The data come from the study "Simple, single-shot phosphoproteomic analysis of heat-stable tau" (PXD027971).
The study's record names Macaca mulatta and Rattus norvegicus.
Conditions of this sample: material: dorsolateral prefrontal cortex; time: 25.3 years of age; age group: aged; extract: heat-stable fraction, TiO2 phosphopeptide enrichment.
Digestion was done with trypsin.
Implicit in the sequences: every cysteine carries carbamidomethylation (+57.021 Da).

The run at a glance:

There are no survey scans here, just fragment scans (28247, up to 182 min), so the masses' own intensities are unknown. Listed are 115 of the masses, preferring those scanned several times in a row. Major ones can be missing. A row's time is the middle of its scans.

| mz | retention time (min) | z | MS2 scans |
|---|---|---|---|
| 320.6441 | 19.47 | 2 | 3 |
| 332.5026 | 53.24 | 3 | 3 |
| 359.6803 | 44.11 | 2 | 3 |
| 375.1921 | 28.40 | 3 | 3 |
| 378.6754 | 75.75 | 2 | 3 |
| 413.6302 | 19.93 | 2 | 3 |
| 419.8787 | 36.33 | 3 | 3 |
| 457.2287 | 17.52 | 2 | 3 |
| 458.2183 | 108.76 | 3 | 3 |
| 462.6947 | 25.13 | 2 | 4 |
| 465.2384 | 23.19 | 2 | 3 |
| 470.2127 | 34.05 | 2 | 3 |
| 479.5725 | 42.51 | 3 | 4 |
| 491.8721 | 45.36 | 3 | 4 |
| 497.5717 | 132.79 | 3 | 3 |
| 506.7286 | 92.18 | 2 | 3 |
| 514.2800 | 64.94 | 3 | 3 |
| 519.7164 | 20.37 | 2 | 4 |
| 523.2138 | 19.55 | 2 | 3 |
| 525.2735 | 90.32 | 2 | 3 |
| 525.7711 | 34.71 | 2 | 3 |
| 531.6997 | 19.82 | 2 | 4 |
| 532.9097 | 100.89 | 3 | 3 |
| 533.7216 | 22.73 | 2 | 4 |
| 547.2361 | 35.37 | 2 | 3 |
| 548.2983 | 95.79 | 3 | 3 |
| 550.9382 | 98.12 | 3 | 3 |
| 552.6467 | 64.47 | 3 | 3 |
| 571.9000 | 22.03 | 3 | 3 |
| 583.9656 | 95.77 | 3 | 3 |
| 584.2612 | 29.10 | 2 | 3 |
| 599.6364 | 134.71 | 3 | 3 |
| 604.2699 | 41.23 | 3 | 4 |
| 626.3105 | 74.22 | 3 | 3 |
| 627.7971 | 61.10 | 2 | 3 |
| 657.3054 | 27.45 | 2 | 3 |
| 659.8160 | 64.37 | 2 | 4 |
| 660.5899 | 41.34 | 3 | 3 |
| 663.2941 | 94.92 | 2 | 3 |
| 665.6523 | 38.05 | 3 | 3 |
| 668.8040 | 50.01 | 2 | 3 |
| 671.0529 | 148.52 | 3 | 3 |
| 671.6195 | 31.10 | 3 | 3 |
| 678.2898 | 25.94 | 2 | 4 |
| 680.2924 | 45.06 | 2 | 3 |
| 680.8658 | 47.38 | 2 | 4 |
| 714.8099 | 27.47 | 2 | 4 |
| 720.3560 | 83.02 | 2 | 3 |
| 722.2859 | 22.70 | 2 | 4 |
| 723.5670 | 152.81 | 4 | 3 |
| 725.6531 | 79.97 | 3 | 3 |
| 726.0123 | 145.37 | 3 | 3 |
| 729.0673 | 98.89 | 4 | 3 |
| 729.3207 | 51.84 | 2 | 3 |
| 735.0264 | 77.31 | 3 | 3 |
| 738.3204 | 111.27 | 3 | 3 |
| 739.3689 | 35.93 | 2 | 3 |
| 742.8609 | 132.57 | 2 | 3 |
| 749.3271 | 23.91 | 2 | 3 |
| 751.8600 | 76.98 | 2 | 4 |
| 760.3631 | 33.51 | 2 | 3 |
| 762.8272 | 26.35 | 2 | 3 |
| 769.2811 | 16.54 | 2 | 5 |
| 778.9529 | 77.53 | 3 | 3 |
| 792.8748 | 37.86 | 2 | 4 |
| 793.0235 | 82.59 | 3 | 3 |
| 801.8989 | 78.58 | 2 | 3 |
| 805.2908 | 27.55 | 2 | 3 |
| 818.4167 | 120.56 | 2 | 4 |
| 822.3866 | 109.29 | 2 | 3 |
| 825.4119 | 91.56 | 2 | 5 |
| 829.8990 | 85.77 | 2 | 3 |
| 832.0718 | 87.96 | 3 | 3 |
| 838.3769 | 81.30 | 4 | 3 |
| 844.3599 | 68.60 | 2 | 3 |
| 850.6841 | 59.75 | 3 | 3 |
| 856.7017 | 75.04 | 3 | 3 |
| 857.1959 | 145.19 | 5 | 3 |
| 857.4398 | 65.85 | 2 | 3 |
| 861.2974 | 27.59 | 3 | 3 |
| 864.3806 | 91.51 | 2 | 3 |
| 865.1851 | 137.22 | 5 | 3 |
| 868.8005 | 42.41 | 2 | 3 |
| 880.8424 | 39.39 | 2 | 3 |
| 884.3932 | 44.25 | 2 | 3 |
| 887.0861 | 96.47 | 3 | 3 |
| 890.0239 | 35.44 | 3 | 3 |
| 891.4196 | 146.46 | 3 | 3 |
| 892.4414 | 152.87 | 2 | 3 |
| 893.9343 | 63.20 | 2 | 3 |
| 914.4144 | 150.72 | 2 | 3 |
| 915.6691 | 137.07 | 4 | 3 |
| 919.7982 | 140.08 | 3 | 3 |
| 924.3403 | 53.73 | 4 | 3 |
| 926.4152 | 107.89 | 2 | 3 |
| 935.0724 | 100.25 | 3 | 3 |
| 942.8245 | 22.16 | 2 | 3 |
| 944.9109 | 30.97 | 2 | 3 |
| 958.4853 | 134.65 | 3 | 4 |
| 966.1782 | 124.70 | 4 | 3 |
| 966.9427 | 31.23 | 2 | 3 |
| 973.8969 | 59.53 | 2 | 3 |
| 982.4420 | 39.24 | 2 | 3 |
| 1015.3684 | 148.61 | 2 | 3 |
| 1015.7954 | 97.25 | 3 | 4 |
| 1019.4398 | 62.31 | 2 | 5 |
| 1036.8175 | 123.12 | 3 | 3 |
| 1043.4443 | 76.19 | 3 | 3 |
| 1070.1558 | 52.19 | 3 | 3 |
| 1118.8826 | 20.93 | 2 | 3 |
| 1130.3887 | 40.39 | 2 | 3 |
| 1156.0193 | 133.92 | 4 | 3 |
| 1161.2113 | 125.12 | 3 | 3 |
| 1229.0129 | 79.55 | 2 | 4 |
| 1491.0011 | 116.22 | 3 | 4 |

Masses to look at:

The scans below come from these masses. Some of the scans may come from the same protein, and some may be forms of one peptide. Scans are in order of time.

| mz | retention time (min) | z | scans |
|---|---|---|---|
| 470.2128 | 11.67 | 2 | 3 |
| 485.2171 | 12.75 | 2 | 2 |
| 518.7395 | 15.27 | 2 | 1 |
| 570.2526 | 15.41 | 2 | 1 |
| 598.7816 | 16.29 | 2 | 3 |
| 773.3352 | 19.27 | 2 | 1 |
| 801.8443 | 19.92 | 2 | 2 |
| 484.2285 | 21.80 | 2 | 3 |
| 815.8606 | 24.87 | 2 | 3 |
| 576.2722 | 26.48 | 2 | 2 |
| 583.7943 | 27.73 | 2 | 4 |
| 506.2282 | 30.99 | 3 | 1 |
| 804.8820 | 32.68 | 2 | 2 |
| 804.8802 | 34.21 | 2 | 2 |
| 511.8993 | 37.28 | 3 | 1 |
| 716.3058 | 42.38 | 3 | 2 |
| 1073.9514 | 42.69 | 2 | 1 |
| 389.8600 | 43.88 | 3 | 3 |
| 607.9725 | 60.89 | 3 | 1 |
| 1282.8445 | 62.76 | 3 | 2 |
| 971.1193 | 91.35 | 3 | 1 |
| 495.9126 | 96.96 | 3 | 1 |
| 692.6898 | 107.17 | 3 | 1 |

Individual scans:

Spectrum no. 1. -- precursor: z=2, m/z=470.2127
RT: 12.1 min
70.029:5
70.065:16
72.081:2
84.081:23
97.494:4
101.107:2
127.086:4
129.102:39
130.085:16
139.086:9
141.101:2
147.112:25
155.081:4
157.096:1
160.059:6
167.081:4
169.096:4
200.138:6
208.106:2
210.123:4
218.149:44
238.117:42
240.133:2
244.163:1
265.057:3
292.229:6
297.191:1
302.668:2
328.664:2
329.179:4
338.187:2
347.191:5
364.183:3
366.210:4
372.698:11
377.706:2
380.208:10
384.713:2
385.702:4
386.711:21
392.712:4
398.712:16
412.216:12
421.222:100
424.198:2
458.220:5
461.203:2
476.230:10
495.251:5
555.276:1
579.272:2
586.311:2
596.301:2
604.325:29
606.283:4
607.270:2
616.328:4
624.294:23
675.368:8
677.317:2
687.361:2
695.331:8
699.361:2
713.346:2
Shortlist:
- S(+79.97)PAKEEAK [secure]
Source protein: Neurofilament heavy polypeptide (NEFH, A0A5F7ZGF5)
Annotation: [(70.065, "imm(P)"), (84.081, "imm(K-NH3)"), (101.107, "imm(K)"), (129.102, "y(1)-H2O"), (130.085, "y(1)-NH3"), (141.101, "int PA-CO"), (147.112, "y(1)"), (167.081, "b(2)-H3PO4"), (169.096, "int PA"), (200.138, "y(2)-H2O"), (218.149, "y(2)"), (238.117, "b(3)-H3PO4"), (265.057, "b(2)"), (297.191, "int PAK"), (302.668, "y(5)++"), (329.179, "y(3)-H2O"), (338.187, "y(6)++"), (347.191, "y(3)"), (366.210, "b(4)-H3PO4"), (377.706, "y(7)-H2O++"), (386.711, "y(7)++"), (421.222, "prec-H3PO4++"), (458.220, "y(4)-H2O"), (461.203, "prec-H2O++"), (476.230, "y(4)"), (495.251, "b(5)-H3PO4"), (555.276, "int PAKEE"), (586.311, "y(5)-H2O"), (604.325, "y(5)"), (624.294, "b(6)-H3PO4"), (675.368, "y(6)"), (695.331, "b(7)-H3PO4")]

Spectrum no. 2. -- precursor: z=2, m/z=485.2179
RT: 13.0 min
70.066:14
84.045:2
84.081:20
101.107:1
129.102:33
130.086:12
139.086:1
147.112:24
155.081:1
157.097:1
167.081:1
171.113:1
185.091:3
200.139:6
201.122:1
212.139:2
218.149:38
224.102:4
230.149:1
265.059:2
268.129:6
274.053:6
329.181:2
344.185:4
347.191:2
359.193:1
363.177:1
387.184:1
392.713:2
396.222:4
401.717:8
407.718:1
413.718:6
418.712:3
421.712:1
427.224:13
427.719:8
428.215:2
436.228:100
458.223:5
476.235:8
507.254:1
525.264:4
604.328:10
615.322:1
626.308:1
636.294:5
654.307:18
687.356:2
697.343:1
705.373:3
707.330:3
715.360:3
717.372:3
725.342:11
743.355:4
Shortlist:
- S(+79.97)PTKEEAK [probable]
- SPT(+79.97)KEEAK [outside chance]
The site of the modification is ambiguous.
Source protein: Neurofilament heavy polypeptide (NEFH, A0A5F7ZGF5)
Annotation (top candidate): [(70.066, "imm(P)"), (84.045, "imm(E-H2O)"), (84.081, "imm(K-NH3)"), (101.107, "imm(K)"), (129.102, "y(1)-H2O"), (130.086, "y(1)-NH3"), (147.112, "y(1)"), (167.081, "b(2)-H3PO4"), (200.139, "y(2)-H2O"), (201.122, "y(2)-NH3"), (212.139, "int TK-H2O"), (218.149, "y(2)"), (230.149, "int TK"), (265.059, "b(2)"), (268.129, "b(3)-H3PO4"), (329.181, "y(3)-H2O"), (344.185, "y(6)-H2O++"), (347.191, "y(3)"), (359.193, "int TKE"), (363.177, "b(7)-H3PO4++"), (387.184, "int KEE"), (392.713, "y(7)-H2O++"), (396.222, "b(4)-H3PO4"), (401.717, "y(7)++"), (436.228, "prec-H3PO4++"), (458.223, "y(4)-H2O"), (476.235, "y(4)"), (525.264, "b(5)-H3PO4"), (604.328, "y(5)"), (654.307, "b(6)-H3PO4"), (705.373, "y(6)"), (725.342, "b(7)-H3PO4")]

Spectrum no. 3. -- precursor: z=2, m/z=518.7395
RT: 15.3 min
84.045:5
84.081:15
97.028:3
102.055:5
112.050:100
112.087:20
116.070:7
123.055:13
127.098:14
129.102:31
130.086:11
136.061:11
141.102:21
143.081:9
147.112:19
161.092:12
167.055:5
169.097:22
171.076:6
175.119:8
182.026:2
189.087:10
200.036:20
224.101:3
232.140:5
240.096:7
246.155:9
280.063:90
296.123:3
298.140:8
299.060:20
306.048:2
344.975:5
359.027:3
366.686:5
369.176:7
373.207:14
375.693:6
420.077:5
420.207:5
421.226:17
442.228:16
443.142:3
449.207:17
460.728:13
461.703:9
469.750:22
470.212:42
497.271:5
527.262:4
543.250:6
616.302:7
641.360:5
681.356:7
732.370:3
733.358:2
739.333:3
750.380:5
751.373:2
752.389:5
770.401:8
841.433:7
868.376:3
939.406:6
Shortlist:
- PAEAKS(+79.97)PEK [secure]
Source protein: Neurofilament heavy polypeptide (NEFH, A0A5F7ZGF5)
Annotation: [(84.045, "imm(E-H2O)"), (84.081, "imm(K-NH3)"), (102.055, "imm(E)"), (129.102, "y(1)-H2O"), (130.086, "y(1)-NH3"), (141.102, "a(2)"), (147.112, "y(1)"), (169.097, "b(2)"), (298.140, "b(3)"), (369.176, "b(4)"), (373.207, "y(3)"), (421.226, "y(8)-H3PO4++"), (442.228, "y(4)-H3PO4"), (461.703, "y(8)-NH3++"), (469.750, "prec-H3PO4++"), (470.212, "y(8)++"), (497.271, "b(5)"), (641.360, "y(6)-H3PO4"), (739.333, "y(6)"), (770.401, "y(7)-H3PO4"), (841.433, "y(8)-H3PO4"), (868.376, "y(7)"), (939.406, "y(8)")]

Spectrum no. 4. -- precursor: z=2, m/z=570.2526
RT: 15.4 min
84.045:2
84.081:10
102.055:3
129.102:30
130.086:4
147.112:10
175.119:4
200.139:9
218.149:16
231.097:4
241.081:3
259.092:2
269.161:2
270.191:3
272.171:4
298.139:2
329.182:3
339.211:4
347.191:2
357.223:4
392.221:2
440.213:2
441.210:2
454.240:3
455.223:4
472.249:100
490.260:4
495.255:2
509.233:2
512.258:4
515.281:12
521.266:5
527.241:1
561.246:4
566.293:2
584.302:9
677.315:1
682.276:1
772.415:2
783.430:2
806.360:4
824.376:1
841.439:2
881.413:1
Shortlist:
- EEAKS(+79.97)PAEAK [secure]
Source protein: Neurofilament heavy polypeptide (NEFH, A0A5F7ZGF5)
Annotation: [(84.045, "imm(E-H2O)"), (84.081, "imm(K-NH3)"), (102.055, "a(1)"), (129.102, "y(1)-H2O"), (130.086, "y(1)-NH3"), (147.112, "y(1)"), (200.139, "y(2)-H2O"), (218.149, "y(2)"), (231.097, "a(2)"), (241.081, "b(2)-H2O"), (259.092, "b(2)"), (298.139, "int PAE"), (329.182, "y(3)-H2O"), (347.191, "y(3)"), (392.221, "y(8)-H3PO4++"), (440.213, "b(4)-H2O"), (441.210, "y(8)++"), (515.281, "y(5)"), (521.266, "prec-H3PO4++"), (527.241, "b(5)-H3PO4"), (561.246, "prec-H2O++"), (584.302, "y(6)-H3PO4"), (682.276, "y(6)"), (783.430, "y(8)-H3PO4"), (824.376, "b(8)-H3PO4"), (881.413, "y(8)")]

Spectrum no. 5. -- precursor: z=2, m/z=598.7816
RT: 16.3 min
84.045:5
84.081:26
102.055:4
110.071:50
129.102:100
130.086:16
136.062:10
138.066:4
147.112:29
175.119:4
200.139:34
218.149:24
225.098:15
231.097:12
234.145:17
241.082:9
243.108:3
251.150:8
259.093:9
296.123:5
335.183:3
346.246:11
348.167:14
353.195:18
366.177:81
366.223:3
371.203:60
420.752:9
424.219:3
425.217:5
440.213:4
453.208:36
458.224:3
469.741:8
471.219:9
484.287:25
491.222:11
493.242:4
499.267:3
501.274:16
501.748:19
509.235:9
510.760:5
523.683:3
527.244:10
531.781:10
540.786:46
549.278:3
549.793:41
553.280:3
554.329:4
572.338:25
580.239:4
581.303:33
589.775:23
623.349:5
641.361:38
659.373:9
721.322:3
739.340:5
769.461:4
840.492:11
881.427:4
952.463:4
Shortlist:
- EEAKS(+79.97)PEKAK [secure]
Source protein: Neurofilament heavy polypeptide (NEFH, A0A5F7ZGF5)
Annotation: [(84.045, "imm(E-H2O)"), (84.081, "imm(K-NH3)"), (102.055, "a(1)"), (129.102, "y(1)-H2O"), (130.086, "y(1)-NH3"), (147.112, "y(1)"), (200.139, "y(2)-H2O"), (218.149, "y(2)"), (231.097, "a(2)"), (241.082, "b(2)-H2O"), (259.093, "b(2)"), (346.246, "y(3)"), (420.752, "y(8)-H3PO4++"), (425.217, "y(7)-H2O++"), (440.213, "b(4)-H2O"), (458.224, "b(4)"), (469.741, "y(8)++"), (527.244, "b(5)-H3PO4"), (549.793, "prec-H3PO4++"), (554.329, "y(5)-H2O"), (572.338, "y(5)"), (589.775, "prec-H2O++"), (641.361, "y(6)-H3PO4"), (721.322, "y(6)-H2O"), (739.340, "y(6)"), (769.461, "y(7)-H3PO4"), (840.492, "y(8)-H3PO4"), (881.427, "b(8)-H3PO4"), (952.463, "b(9)-H3PO4")]

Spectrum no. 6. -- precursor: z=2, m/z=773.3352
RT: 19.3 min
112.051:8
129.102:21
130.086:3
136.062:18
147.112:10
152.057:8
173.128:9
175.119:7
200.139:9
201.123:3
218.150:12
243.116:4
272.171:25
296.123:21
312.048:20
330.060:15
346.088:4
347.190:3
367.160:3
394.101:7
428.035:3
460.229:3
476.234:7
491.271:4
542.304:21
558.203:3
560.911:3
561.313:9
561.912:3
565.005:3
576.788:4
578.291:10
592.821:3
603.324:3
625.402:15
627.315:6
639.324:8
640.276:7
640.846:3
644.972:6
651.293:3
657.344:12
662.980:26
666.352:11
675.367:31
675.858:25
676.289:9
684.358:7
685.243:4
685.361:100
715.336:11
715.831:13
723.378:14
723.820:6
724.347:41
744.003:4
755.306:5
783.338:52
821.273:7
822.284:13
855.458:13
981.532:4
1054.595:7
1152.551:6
Shortlist:
- S(+79.97)PEAKT(+79.97)PAKEEAK [secure]
Source protein: Neurofilament heavy polypeptide (NEFH, A0A5F7ZGF5)
Annotation: [(129.102, "y(1)-H2O"), (130.086, "y(1)-NH3"), (147.112, "y(1)"), (200.139, "y(2)-H2O"), (201.123, "y(2)-NH3"), (218.150, "y(2)"), (296.123, "b(3)-H3PO4"), (347.190, "y(3)"), (367.160, "b(4)-H3PO4"), (394.101, "b(3)"), (476.234, "y(4)"), (576.788, "y(10)++"), (640.846, "y(12)-H3PO4++"), (651.293, "b(12)-H3PO4++"), (675.367, "y(6)"), (724.347, "prec-H3PO4++"), (855.458, "y(8)-H3PO4"), (1054.595, "y(10)-H3PO4")]

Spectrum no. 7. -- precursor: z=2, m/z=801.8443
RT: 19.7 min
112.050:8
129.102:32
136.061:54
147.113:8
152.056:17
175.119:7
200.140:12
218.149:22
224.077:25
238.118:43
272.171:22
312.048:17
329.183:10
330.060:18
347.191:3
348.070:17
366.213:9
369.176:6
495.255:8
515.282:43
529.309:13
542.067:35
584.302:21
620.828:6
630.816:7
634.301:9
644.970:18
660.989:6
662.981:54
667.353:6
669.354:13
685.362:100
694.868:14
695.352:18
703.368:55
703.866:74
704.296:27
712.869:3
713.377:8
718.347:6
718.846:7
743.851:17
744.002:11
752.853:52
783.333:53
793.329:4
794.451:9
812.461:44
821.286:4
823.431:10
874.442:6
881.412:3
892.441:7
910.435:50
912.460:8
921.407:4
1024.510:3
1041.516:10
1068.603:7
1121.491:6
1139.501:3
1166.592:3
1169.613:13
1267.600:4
Against scan 4, the neutral mass is about 463.18 Da heavier. Shared peaks include scan 4's y(1), y(2), y(3), y(5) and y(8).
Shortlist:
- S(+79.97)PAKEEAKS(+79.97)PAEAK [secure]
Source protein: Neurofilament heavy polypeptide (NEFH, A0A5F7ZGF5)
Annotation: [(129.102, "y(1)-H2O"), (147.113, "y(1)"), (200.140, "y(2)-H2O"), (218.149, "y(2)"), (238.118, "b(3)-H3PO4"), (329.183, "y(3)-H2O"), (347.191, "y(3)"), (366.213, "b(4)-H3PO4"), (369.176, "int PAEA"), (495.255, "b(5)-H3PO4"), (515.282, "y(5)"), (584.302, "y(6)-H3PO4"), (620.828, "y(12)-H3PO4++"), (634.301, "y(11)++"), (669.354, "y(13)-H3PO4++"), (718.347, "y(13)++"), (718.846, "y(13)++ isotope"), (752.853, "prec-H3PO4++"), (793.329, "prec-NH3++"), (823.431, "b(8)-H3PO4"), (881.412, "y(8)"), (921.407, "b(8)"), (1041.516, "y(10)-H3PO4"), (1121.491, "y(10)-H2O"), (1139.501, "y(10)"), (1169.613, "y(11)-H3PO4"), (1267.600, "y(11)")]

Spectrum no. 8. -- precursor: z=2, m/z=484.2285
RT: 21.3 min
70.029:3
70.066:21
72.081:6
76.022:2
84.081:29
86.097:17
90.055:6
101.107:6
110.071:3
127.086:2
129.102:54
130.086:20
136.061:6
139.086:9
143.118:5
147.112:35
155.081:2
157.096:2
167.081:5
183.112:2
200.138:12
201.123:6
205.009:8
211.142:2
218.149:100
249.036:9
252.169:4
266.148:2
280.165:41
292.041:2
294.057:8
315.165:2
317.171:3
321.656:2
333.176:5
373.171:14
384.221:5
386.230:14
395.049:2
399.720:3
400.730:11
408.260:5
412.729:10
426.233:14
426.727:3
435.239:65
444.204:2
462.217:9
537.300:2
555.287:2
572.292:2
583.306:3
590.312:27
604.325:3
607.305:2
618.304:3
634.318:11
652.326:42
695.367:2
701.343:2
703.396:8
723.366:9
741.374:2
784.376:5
Shortlist:
- S(+79.97)PLKEDAK [secure]
Source protein: Neurofilament heavy polypeptide (NEFH, A0A5F7ZGF5)
Annotation: [(70.066, "imm(P)"), (84.081, "imm(K-NH3)"), (86.097, "imm(L/I)"), (101.107, "imm(K)"), (129.102, "y(1)-H2O"), (130.086, "y(1)-NH3"), (147.112, "y(1)"), (167.081, "b(2)-H3PO4"), (200.138, "y(2)-H2O"), (201.123, "y(2)-NH3"), (211.142, "int PL"), (218.149, "y(2)"), (280.165, "b(3)-H3PO4"), (315.165, "y(3)-H2O"), (333.176, "y(3)"), (373.171, "int KED"), (400.730, "y(7)++"), (408.260, "b(4)-H3PO4"), (435.239, "prec-H3PO4++"), (444.204, "y(4)-H2O"), (462.217, "y(4)"), (537.300, "b(5)-H3PO4"), (583.306, "int PLKED"), (590.312, "y(5)"), (652.326, "b(6)-H3PO4"), (703.396, "y(6)"), (723.366, "b(7)-H3PO4")]

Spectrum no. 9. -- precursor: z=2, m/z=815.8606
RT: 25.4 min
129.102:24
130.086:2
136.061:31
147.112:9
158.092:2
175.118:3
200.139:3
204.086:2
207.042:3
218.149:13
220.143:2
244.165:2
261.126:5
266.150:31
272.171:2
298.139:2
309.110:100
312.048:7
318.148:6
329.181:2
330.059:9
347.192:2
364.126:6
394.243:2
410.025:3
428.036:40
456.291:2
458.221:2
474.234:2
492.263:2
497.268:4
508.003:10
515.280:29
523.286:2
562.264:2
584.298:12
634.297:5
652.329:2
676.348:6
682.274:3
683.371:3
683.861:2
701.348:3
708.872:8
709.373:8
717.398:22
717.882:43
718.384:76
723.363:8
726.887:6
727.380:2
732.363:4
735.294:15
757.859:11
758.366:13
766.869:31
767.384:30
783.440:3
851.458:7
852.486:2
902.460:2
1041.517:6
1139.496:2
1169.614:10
Against scan 4, this peptide measures about 491.22 Da heavier. Recurring here: that scan's y(1), y(2), y(3), y(5) and y(6).
Shortlist:
- S(+79.97)PVKEEAKS(+79.97)PAEAK [secure]
Source protein: Neurofilament heavy polypeptide (NEFH, A0A5F7ZGF5)
Annotation: [(129.102, "y(1)-H2O"), (130.086, "y(1)-NH3"), (147.112, "y(1)"), (200.139, "y(2)-H2O"), (218.149, "y(2)"), (266.150, "b(3)-H3PO4"), (298.139, "int PAE"), (329.181, "y(3)-H2O"), (347.192, "y(3)"), (364.126, "b(3)"), (394.243, "b(4)-H3PO4"), (458.221, "int KEEA"), (497.268, "y(5)-H2O"), (515.280, "y(5)"), (523.286, "b(5)-H3PO4"), (584.298, "y(6)-H3PO4"), (634.297, "y(11)++"), (652.329, "b(6)-H3PO4"), (682.274, "y(6)"), (683.371, "y(13)-H3PO4++"), (723.363, "b(7)-H3PO4"), (732.363, "y(13)++"), (766.869, "prec-H3PO4++"), (783.440, "y(8)-H3PO4"), (851.458, "b(8)-H3PO4"), (1041.517, "y(10)-H3PO4"), (1139.496, "y(10)"), (1169.614, "y(11)-H3PO4")]

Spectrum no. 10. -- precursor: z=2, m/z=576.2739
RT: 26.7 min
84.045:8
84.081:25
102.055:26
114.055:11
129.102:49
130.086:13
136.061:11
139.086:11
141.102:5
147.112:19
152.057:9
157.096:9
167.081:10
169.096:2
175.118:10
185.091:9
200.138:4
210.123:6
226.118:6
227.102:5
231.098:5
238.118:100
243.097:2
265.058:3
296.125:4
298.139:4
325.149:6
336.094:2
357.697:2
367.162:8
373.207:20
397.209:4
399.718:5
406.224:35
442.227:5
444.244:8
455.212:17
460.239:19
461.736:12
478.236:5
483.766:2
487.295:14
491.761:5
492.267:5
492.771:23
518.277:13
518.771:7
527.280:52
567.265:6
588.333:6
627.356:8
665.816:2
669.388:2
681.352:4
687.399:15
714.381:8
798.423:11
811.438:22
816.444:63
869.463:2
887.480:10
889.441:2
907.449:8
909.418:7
Shortlist:
- S(+79.97)PAEVKSPEK [secure]
Source protein: Neurofilament heavy polypeptide (NEFH, A0A5F7ZGF5)
Annotation: [(84.045, "imm(E-H2O)"), (84.081, "imm(K-NH3)"), (102.055, "imm(E)"), (129.102, "y(1)-H2O"), (130.086, "y(1)-NH3"), (141.102, "int PA-CO"), (147.112, "y(1)"), (157.096, "int SP-CO"), (167.081, "b(2)-H3PO4"), (169.096, "int PA"), (185.091, "int SP"), (227.102, "int PE"), (238.118, "b(3)-H3PO4"), (265.058, "b(2)"), (298.139, "int PAE"), (336.094, "b(3)"), (367.162, "b(4)-H3PO4"), (373.207, "y(3)"), (397.209, "int PAEV"), (399.718, "y(7)-H2O++"), (442.227, "y(4)-H2O"), (444.244, "y(8)++"), (460.239, "y(4)"), (483.766, "y(9)-H2O++"), (492.771, "y(9)++"), (527.280, "prec-H3PO4++"), (567.265, "prec-H2O++"), (588.333, "y(5)"), (669.388, "y(6)-H2O"), (681.352, "b(7)-H3PO4"), (687.399, "y(6)"), (816.444, "y(7)"), (869.463, "y(8)-H2O"), (887.480, "y(8)"), (907.449, "b(9)-H3PO4")]

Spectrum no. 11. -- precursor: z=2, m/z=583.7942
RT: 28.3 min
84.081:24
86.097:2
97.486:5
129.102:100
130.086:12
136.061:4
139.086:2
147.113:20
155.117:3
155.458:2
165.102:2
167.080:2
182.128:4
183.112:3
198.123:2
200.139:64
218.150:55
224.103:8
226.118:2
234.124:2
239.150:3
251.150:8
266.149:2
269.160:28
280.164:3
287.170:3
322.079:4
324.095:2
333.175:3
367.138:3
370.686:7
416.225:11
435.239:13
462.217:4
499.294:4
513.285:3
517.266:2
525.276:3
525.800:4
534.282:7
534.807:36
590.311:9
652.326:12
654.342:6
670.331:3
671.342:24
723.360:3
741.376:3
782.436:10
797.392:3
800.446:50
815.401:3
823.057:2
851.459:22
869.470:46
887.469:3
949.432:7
Against scan 8, this peptide measures about 199.13 Da heavier. The peaks in common include that scan's y(1), y(2), y(3), y(4) and y(5).
Shortlist:
- AKS(+79.97)PLKEDAK [secure]
Source protein: Neurofilament heavy polypeptide (NEFH, A0A5F7ZGF5)
Annotation: [(84.081, "imm(K-NH3)"), (86.097, "imm(L/I)"), (129.102, "y(1)-H2O"), (130.086, "y(1)-NH3"), (147.113, "y(1)"), (182.128, "b(2)-H2O"), (183.112, "b(2)-NH3"), (200.139, "b(2)"), (218.150, "y(2)"), (269.160, "b(3)-H3PO4"), (333.175, "y(3)"), (367.138, "b(3)"), (435.239, "y(8)-H3PO4++"), (462.217, "y(4)"), (534.807, "prec-H3PO4++"), (590.311, "y(5)"), (654.342, "int PLKEDA"), (782.436, "y(7)-H2O"), (800.446, "y(7)"), (851.459, "b(8)-H3PO4"), (869.470, "y(8)-H3PO4"), (949.432, "b(8)")]

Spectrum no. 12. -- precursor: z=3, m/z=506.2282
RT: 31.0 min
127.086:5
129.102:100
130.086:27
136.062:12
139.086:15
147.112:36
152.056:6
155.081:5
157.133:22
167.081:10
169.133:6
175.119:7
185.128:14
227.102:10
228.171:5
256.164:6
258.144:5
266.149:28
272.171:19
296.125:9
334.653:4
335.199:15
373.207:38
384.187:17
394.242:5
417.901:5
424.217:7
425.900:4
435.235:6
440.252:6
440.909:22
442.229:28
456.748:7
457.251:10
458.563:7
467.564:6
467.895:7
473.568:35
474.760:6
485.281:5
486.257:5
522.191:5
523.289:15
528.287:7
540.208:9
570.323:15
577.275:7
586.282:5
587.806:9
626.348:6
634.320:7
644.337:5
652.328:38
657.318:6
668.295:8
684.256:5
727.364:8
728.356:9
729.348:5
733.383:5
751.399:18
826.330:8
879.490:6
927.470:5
Shortlist:
- S(+79.97)PVKEEVKS(+79.97)PEK [secure]
Source protein: Neurofilament heavy polypeptide (NEFH, A0A5F7ZGF5)
Annotation: [(129.102, "y(1)-H2O"), (130.086, "y(1)-NH3"), (147.112, "y(1)"), (167.081, "b(2)-H3PO4"), (227.102, "int PE"), (228.171, "int VK"), (258.144, "y(2)-H2O"), (266.149, "b(3)-H3PO4"), (334.653, "y(5)++"), (335.199, "y(6)-H3PO4++"), (373.207, "y(3)"), (384.187, "y(6)++"), (394.242, "b(4)-H3PO4"), (440.252, "b(8)-H3PO4++"), (442.229, "y(4)-H3PO4"), (473.568, "prec-H3PO4+++"), (486.257, "int VKEE"), (522.191, "y(4)-H2O"), (523.289, "b(5)-H3PO4"), (528.287, "y(9)-H3PO4++"), (540.208, "y(4)"), (570.323, "y(5)-H3PO4"), (577.275, "y(9)++"), (626.348, "y(11)-H3PO4++"), (652.328, "b(6)-H3PO4"), (668.295, "y(5)"), (751.399, "b(7)-H3PO4"), (879.490, "b(8)-H3PO4"), (927.470, "y(8)-H3PO4")]

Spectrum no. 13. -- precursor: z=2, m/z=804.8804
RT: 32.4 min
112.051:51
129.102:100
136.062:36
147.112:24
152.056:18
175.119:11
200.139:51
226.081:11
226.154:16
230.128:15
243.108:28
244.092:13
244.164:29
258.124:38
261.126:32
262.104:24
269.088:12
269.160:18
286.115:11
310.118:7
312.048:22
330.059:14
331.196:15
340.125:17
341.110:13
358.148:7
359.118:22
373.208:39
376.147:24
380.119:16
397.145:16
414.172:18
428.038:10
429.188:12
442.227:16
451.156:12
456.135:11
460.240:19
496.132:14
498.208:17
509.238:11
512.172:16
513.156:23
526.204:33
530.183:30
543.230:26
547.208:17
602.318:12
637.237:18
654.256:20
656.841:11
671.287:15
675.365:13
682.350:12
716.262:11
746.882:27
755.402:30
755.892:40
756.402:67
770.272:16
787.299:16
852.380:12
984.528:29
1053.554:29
Relative to scan 10, this peptide measures about 457.21 Da heavier. Recurring here: that scan's y(1), y(3) and y(4).
Shortlist:
- EEAKS(+79.97)PAEVKSPEK [probable]
Source protein: Neurofilament heavy polypeptide (NEFH, A0A5F7ZGF5)
Annotation: [(129.102, "y(1)-H2O"), (147.112, "y(1)"), (373.208, "y(3)"), (442.227, "y(4)-H2O"), (460.240, "y(4)"), (755.892, "prec-H3PO4++"), (984.528, "y(9)"), (1053.554, "y(10)-H3PO4")]

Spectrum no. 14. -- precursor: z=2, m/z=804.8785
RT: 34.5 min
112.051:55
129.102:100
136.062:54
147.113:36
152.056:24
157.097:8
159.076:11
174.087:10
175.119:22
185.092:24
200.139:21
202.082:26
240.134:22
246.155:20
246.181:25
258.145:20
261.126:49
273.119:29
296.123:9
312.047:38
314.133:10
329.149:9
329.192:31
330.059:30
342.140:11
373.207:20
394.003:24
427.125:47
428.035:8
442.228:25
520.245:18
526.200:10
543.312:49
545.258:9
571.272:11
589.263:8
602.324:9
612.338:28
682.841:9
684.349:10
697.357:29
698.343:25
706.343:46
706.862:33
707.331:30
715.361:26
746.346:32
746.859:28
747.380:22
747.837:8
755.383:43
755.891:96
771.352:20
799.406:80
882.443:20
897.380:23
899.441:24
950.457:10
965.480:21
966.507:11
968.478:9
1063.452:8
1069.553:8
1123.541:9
Shortlist:
- SPEKEEAKS(+79.97)PAEVK [secure]
Source protein: Neurofilament heavy polypeptide (NEFH, A0A5F7ZGF5)
Annotation: [(129.102, "y(1)-H2O"), (147.113, "y(1)"), (157.097, "a(2)"), (185.092, "b(2)"), (246.181, "y(2)"), (296.123, "b(3)-H2O"), (314.133, "b(3)"), (442.228, "b(4)"), (543.312, "y(5)"), (571.272, "b(5)"), (612.338, "y(6)-H3PO4"), (682.841, "b(13)-H3PO4++"), (755.891, "prec-H3PO4++"), (771.352, "b(7)"), (899.441, "b(8)"), (1069.553, "y(10)-H3PO4")]

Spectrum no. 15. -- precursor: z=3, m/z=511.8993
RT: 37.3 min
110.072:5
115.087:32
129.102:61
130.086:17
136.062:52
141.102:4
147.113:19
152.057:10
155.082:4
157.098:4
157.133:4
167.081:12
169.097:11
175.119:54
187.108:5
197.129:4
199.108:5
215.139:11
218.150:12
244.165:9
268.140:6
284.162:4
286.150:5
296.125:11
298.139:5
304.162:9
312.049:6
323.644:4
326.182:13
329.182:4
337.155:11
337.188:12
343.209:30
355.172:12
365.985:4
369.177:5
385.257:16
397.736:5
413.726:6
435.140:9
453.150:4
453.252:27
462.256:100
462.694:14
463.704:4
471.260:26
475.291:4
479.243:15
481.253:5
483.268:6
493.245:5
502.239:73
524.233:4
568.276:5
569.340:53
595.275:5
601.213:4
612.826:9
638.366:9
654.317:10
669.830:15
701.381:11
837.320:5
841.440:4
Shortlist:
- PPAEEAAS(+79.97)PEKEAK [probable]
Source protein: Neurofilament heavy polypeptide (NEFH, A0A5F7ZGF5)
Annotation: [(129.102, "y(1)-H2O"), (130.086, "y(1)-NH3"), (147.113, "y(1)"), (218.150, "y(2)"), (329.182, "y(3)-H2O"), (475.291, "y(4)"), (479.243, "prec-H3PO4+++"), (524.233, "b(5)"), (595.275, "b(6)"), (669.830, "y(13)-H3PO4++"), (701.381, "y(6)"), (841.440, "y(8)-H3PO4")]

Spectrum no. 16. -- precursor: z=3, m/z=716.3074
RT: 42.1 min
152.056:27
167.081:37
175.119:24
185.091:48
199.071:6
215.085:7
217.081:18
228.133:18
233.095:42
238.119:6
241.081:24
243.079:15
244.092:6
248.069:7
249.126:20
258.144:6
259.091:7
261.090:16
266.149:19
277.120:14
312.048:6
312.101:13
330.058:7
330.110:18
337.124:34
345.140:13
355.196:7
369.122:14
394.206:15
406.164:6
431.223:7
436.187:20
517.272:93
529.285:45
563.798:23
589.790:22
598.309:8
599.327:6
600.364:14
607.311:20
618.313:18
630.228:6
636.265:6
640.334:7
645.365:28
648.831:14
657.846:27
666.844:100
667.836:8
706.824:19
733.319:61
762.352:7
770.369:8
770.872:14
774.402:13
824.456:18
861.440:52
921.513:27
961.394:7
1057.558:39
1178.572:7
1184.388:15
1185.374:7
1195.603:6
Shortlist:
- EMSGSNETSS(+79.97)PVSEKPSASR [probable]
Source protein: SRC kinase signaling inhibitor 1 (SRCIN1, F7AKD9)
Annotation: [(175.119, "y(1)"), (233.095, "a(2)"), (243.079, "b(2)-H2O"), (261.090, "b(2)"), (330.110, "b(3)-H2O"), (345.140, "int NET"), (355.196, "int EKP"), (431.223, "y(8)++"), (517.272, "y(5)"), (529.285, "y(10)++"), (563.798, "y(11)-H3PO4++"), (607.311, "y(12)-H3PO4++"), (645.365, "y(6)"), (706.824, "y(13)++"), (774.402, "y(7)"), (861.440, "y(8)"), (1057.558, "y(10)")]

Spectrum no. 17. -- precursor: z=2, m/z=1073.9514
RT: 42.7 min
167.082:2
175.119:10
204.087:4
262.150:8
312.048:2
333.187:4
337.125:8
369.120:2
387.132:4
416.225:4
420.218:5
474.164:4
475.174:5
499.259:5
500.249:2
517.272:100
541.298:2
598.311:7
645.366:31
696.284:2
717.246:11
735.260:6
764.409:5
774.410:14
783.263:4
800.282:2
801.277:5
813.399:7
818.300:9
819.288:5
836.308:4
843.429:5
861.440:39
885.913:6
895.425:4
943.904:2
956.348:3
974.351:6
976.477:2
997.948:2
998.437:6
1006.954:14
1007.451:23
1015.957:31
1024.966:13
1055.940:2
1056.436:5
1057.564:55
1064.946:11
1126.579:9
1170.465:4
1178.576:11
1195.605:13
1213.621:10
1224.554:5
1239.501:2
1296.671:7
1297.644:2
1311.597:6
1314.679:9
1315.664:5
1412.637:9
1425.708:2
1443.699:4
Same neutral mass as scan 16, at another charge. Recurring here: scan 16's y(1), y(5), y(6), y(7), y(8) and y(10).
Shortlist:
- EMSGSNETSS(+79.97)PVSEKPSASR [secure]
Source protein: SRC kinase signaling inhibitor 1 (SRCIN1, F7AKD9)
Annotation: [(175.119, "y(1)"), (262.150, "y(2)"), (333.187, "y(3)"), (387.132, "b(4)-H2O"), (420.218, "y(4)"), (474.164, "b(5)-H2O"), (499.259, "y(5)-H2O"), (500.249, "y(5)-NH3"), (517.272, "y(5)"), (541.298, "int PVSEK"), (645.366, "y(6)"), (717.246, "b(7)-H2O"), (735.260, "b(7)"), (774.410, "y(7)"), (818.300, "b(8)-H2O"), (819.288, "b(8)-NH3"), (836.308, "b(8)"), (843.429, "y(8)-H2O"), (861.440, "y(8)"), (943.904, "y(18)++"), (1024.966, "prec-H3PO4++"), (1057.564, "y(10)"), (1064.946, "prec-H2O++"), (1126.579, "y(11)-H3PO4"), (1213.621, "y(12)-H3PO4"), (1224.554, "y(11)"), (1311.597, "y(12)"), (1412.637, "y(13)"), (1443.699, "y(14)-H3PO4")]

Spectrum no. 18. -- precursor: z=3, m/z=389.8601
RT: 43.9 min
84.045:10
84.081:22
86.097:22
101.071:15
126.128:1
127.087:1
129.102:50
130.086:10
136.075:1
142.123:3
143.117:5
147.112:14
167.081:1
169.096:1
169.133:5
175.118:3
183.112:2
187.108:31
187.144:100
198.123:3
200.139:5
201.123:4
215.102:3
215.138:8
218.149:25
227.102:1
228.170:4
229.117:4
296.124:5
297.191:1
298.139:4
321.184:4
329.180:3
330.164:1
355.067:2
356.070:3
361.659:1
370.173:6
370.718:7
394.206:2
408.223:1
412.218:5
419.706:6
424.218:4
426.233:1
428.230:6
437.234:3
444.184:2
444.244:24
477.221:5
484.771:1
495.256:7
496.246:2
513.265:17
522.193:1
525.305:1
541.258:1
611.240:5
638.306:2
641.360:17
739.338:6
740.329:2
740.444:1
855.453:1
Shortlist:
- TLDVKS(+79.97)PEAK [secure]
Source protein: Neurofilament heavy polypeptide (NEFH, A0A5F7ZGF5)
Annotation: [(84.045, "imm(E-H2O)"), (84.081, "imm(K-NH3)"), (86.097, "imm(L/I)"), (129.102, "y(1)-H2O"), (130.086, "y(1)-NH3"), (147.112, "y(1)"), (187.108, "int DV-CO"), (187.144, "a(2)"), (200.139, "y(2)-H2O"), (201.123, "y(2)-NH3"), (215.102, "int DV"), (215.138, "b(2)"), (218.149, "y(2)"), (227.102, "int PE"), (228.170, "int VK"), (229.117, "int LD"), (298.139, "int PEA"), (321.184, "y(6)-H3PO4++"), (329.180, "y(3)-H2O"), (330.164, "b(3)"), (361.659, "y(6)-NH3++"), (370.173, "y(6)++"), (370.718, "y(7)-H3PO4++"), (419.706, "y(7)++"), (426.233, "y(4)-H2O"), (428.230, "y(8)-H3PO4++"), (444.244, "y(4)"), (477.221, "y(8)++"), (484.771, "y(9)-H3PO4++"), (513.265, "y(5)-H3PO4"), (522.193, "int KS(+79.97)PE"), (611.240, "y(5)"), (641.360, "y(6)-H3PO4"), (739.338, "y(6)"), (855.453, "y(8)-H3PO4")]

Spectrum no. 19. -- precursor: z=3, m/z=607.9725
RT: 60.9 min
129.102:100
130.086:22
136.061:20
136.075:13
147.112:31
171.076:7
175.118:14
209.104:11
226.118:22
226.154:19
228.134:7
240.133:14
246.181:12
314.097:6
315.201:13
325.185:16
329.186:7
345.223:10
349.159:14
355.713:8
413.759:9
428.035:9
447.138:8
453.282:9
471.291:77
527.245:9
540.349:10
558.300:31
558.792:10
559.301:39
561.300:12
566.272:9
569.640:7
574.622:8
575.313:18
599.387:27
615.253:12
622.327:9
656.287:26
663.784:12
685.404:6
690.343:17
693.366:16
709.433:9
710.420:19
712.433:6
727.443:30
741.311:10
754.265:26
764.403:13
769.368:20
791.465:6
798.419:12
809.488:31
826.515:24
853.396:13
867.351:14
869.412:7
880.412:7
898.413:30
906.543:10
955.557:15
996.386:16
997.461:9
Shortlist:
- KAES(+79.97)EELEVQKPQVK [secure]
Source protein: SRC kinase signaling inhibitor 1 (SRCIN1, F7AKD9)
Annotation: [(129.102, "y(1)-H2O"), (130.086, "y(1)-NH3"), (147.112, "y(1)"), (226.118, "int PQ"), (226.154, "int KP"), (228.134, "int VQ"), (246.181, "y(2)"), (325.185, "int PQV"), (329.186, "b(3)"), (355.713, "y(6)-NH3++"), (413.759, "y(7)++"), (453.282, "y(4)-H2O"), (471.291, "y(4)"), (527.245, "b(5)-H3PO4"), (575.313, "prec-H3PO4+++"), (599.387, "y(5)"), (656.287, "b(6)-H3PO4"), (710.420, "y(6)-NH3"), (727.443, "y(6)"), (754.265, "b(6)"), (769.368, "b(7)-H3PO4"), (798.419, "y(14)-H3PO4++"), (809.488, "y(7)-NH3"), (826.515, "y(7)"), (867.351, "b(7)"), (898.413, "b(8)-H3PO4"), (955.557, "y(8)"), (996.386, "b(8)")]

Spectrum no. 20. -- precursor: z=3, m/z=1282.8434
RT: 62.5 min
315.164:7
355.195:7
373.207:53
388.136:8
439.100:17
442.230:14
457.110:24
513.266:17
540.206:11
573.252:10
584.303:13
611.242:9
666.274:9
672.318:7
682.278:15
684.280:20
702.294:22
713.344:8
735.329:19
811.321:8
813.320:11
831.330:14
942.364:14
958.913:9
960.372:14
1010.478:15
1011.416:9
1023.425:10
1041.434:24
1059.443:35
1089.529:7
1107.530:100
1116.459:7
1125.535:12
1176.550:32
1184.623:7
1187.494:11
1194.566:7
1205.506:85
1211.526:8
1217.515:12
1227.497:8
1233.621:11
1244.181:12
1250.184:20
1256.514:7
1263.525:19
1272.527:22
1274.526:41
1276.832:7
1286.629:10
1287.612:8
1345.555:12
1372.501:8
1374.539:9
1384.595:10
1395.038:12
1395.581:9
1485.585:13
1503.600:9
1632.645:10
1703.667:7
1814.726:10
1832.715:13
Shortlist:
- EEEGKEEEVGEEEEAEGGEEAAKS(+79.97)PPAEEAAS(+79.97)PEK [secure]
Source protein: a variant or close relative of Neurofilament heavy polypeptide (NEFH, A0A5F7ZGF5)
Annotation: [(315.164, "int EGK"), (355.195, "y(3)-H2O"), (373.207, "y(3)"), (388.136, "b(3)"), (442.230, "y(4)-H3PO4"), (513.266, "y(5)-H3PO4"), (540.206, "y(4)"), (573.252, "b(5)"), (584.303, "y(6)-H3PO4"), (611.242, "y(5)"), (682.278, "y(6)"), (684.280, "b(6)-H2O"), (702.294, "b(6)"), (713.344, "y(7)-H3PO4"), (811.321, "y(7)"), (813.320, "b(7)-H2O"), (831.330, "b(7)"), (942.364, "b(8)-H2O"), (958.913, "y(19)-H3PO4++"), (960.372, "b(8)"), (1010.478, "y(10)-H3PO4"), (1011.416, "y(9)"), (1023.425, "y(20)-H3PO4++"), (1041.434, "b(9)-H2O"), (1059.443, "b(9)"), (1107.530, "y(11)-H3PO4"), (1116.459, "b(10)"), (1187.494, "y(11)-H2O"), (1205.506, "y(11)"), (1227.497, "b(11)-H2O"), (1250.184, "prec-H3PO4+++"), (1272.527, "b(24)-H3PO4++"), (1274.526, "y(12)-H3PO4"), (1276.832, "prec-H2O+++"), (1345.555, "y(26)-H3PO4++"), (1372.501, "y(12)"), (1374.539, "b(12)"), (1485.585, "b(13)-H2O"), (1503.600, "b(13)"), (1632.645, "b(14)"), (1703.667, "b(15)"), (1814.726, "b(16)-H2O"), (1832.715, "b(16)")]

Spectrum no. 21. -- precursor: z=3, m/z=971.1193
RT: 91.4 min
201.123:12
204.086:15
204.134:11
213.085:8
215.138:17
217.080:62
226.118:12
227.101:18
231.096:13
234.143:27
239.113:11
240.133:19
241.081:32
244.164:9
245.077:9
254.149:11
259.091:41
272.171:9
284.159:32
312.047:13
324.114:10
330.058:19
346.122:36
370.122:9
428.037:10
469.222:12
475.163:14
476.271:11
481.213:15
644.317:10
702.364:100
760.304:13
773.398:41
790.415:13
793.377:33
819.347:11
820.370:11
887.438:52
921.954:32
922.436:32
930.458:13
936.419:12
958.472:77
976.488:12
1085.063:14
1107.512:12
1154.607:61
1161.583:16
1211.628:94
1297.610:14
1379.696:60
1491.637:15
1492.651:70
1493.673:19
Shortlist:
- SEEETS(+79.97)PLVTHQNPAGPVANAPELESK [probable]
- SEEET(+79.97)SPLVTHQNPAGPVANAPELESK [outside chance]
The site of the modification is ambiguous.
Source protein: Amino acid transporter (SLC1A4, H9YXK8)
Annotation (top candidate): [(201.123, "int VT"), (213.085, "int ET-H2O"), (217.080, "b(2)"), (226.118, "int PAG"), (227.101, "int PE"), (231.096, "int ET"), (234.143, "y(2)"), (239.113, "int TH"), (241.081, "int EE-H2O"), (254.149, "int GPV"), (259.091, "int EE"), (346.122, "b(3)"), (469.222, "int PELE"), (475.163, "b(4)"), (476.271, "y(4)"), (481.213, "int THQN"), (702.364, "y(6)"), (773.398, "y(7)"), (887.438, "y(8)"), (921.954, "y(18)-NH3++"), (930.458, "y(18)++"), (958.472, "y(9)"), (1085.063, "y(21)++"), (1154.607, "y(11)"), (1211.628, "y(12)"), (1379.696, "y(14)")]

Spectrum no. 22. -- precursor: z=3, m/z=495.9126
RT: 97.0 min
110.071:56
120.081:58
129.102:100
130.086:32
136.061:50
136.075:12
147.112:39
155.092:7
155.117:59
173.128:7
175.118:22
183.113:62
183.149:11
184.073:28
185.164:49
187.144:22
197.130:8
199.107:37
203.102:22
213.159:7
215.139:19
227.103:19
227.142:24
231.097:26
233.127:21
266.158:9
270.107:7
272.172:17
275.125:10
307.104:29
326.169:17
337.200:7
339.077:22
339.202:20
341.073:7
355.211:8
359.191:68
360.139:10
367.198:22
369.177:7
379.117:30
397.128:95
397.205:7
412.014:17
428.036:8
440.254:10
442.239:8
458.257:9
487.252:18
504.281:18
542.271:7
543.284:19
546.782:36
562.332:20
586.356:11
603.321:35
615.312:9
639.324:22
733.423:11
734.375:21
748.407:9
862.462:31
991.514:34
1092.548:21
Shortlist:
- T(+79.97)VITEEFKVPDK [secure]
Source protein: Far upstream element binding protein 3 (FUBP3, A0A5F7ZPT1)
Annotation: [(120.081, "imm(F)"), (129.102, "y(1)-H2O"), (130.086, "y(1)-NH3"), (147.112, "y(1)"), (183.113, "b(2)-H3PO4"), (359.191, "y(3)"), (360.139, "int TEE"), (440.254, "y(4)-H2O"), (458.257, "y(4)"), (487.252, "y(8)-H2O++"), (504.281, "int EFKV"), (546.782, "y(9)++"), (586.356, "y(5)"), (603.321, "y(10)++"), (733.423, "y(6)"), (862.462, "y(7)"), (991.514, "y(8)"), (1092.548, "y(9)")]

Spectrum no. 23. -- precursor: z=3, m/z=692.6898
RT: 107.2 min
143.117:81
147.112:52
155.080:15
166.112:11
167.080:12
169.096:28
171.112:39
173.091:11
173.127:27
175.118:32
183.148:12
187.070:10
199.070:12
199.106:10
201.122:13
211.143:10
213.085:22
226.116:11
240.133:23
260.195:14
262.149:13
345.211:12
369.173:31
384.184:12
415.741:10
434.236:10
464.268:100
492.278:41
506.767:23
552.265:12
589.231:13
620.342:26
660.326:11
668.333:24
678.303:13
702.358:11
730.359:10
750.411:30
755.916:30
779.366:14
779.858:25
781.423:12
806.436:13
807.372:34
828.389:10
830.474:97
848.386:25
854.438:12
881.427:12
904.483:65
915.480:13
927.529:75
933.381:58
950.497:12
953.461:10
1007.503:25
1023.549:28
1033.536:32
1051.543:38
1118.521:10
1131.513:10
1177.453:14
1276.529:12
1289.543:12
Shortlist:
- AVS(+79.97)EVARPASTPPIMASAIK [probable]
Source protein: SRC kinase signaling inhibitor 1 (SRCIN1, F7AKD9)
Annotation: [(143.117, "a(2)"), (147.112, "y(1)"), (169.096, "int PA"), (171.112, "b(2)"), (183.148, "int PI-CO"), (199.106, "int TP"), (201.122, "y(4)-NH3++"), (211.143, "int PI"), (240.133, "b(3)-H3PO4"), (260.195, "y(2)"), (369.173, "b(4)-H3PO4"), (415.741, "y(8)++"), (464.268, "y(9)++"), (620.342, "y(6)"), (755.916, "y(15)++"), (830.474, "y(8)"), (904.483, "y(18)-H3PO4++"), (927.529, "y(9)"), (950.497, "b(10)-H3PO4"), (1051.543, "b(11)-H3PO4"), (1131.513, "b(11)-H2O")]

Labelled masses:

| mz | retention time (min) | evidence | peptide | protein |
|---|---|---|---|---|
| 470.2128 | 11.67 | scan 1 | S(+79.97)PAKEEAK | NEFH |
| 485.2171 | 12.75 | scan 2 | S(+79.97)PTKEEAK (site uncertain) | NEFH |
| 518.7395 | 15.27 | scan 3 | PAEAKS(+79.97)PEK | NEFH |
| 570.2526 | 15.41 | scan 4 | EEAKS(+79.97)PAEAK | NEFH |
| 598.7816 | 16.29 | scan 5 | EEAKS(+79.97)PEKAK | NEFH |
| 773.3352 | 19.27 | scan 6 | S(+79.97)PEAKT(+79.97)PAKEEAK | NEFH |
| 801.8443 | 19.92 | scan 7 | S(+79.97)PAKEEAKS(+79.97)PAEAK | NEFH |
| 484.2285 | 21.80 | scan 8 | S(+79.97)PLKEDAK | NEFH |
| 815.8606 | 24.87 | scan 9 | S(+79.97)PVKEEAKS(+79.97)PAEAK | NEFH |
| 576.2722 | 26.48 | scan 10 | S(+79.97)PAEVKSPEK | NEFH |
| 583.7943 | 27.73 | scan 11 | AKS(+79.97)PLKEDAK | NEFH |
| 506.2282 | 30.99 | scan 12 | S(+79.97)PVKEEVKS(+79.97)PEK | NEFH |
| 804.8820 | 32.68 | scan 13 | EEAKS(+79.97)PAEVKSPEK | NEFH |
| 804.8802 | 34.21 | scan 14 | SPEKEEAKS(+79.97)PAEVK | NEFH |
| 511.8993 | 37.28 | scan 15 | PPAEEAAS(+79.97)PEKEAK | NEFH |
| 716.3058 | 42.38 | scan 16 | EMSGSNETSS(+79.97)PVSEKPSASR | SRCIN1 |
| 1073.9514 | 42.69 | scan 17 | EMSGSNETSS(+79.97)PVSEKPSASR | SRCIN1 |
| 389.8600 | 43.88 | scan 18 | TLDVKS(+79.97)PEAK | NEFH |
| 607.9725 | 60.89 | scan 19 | KAES(+79.97)EELEVQKPQVK | SRCIN1 |
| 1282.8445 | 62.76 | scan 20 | EEEGKEEEVGEEEEAEGGEEAAKS(+79.97)PPAEEAAS(+79.97)PEK | a variant or close relative of NEFH |
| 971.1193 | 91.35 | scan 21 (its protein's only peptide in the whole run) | SEEETS(+79.97)PLVTHQNPAGPVANAPELESK (site uncertain) | SLC1A4 (rests on one peptide) |
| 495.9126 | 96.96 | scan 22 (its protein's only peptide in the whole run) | T(+79.97)VITEEFKVPDK | FUBP3 (rests on one peptide) |
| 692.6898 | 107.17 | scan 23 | AVS(+79.97)EVARPASTPPIMASAIK | SRCIN1 |

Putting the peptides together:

- Scans 1, 2, 3, 4, 5, 6, 7, 8, 9, 10, 11, 12, 13, 14, 15, 18 and 20: 17 peptides of Neurofilament heavy polypeptide (NEFH, A0A5F7ZGF5) or of its close relatives.
- Scans 16, 17, 19 and 23: 3 peptides of SRC kinase signaling inhibitor 1 (SRCIN1, F7AKD9). These scans cover residues 1130-1144, 1148-1167 and 1496-1515 of its 1533 residues.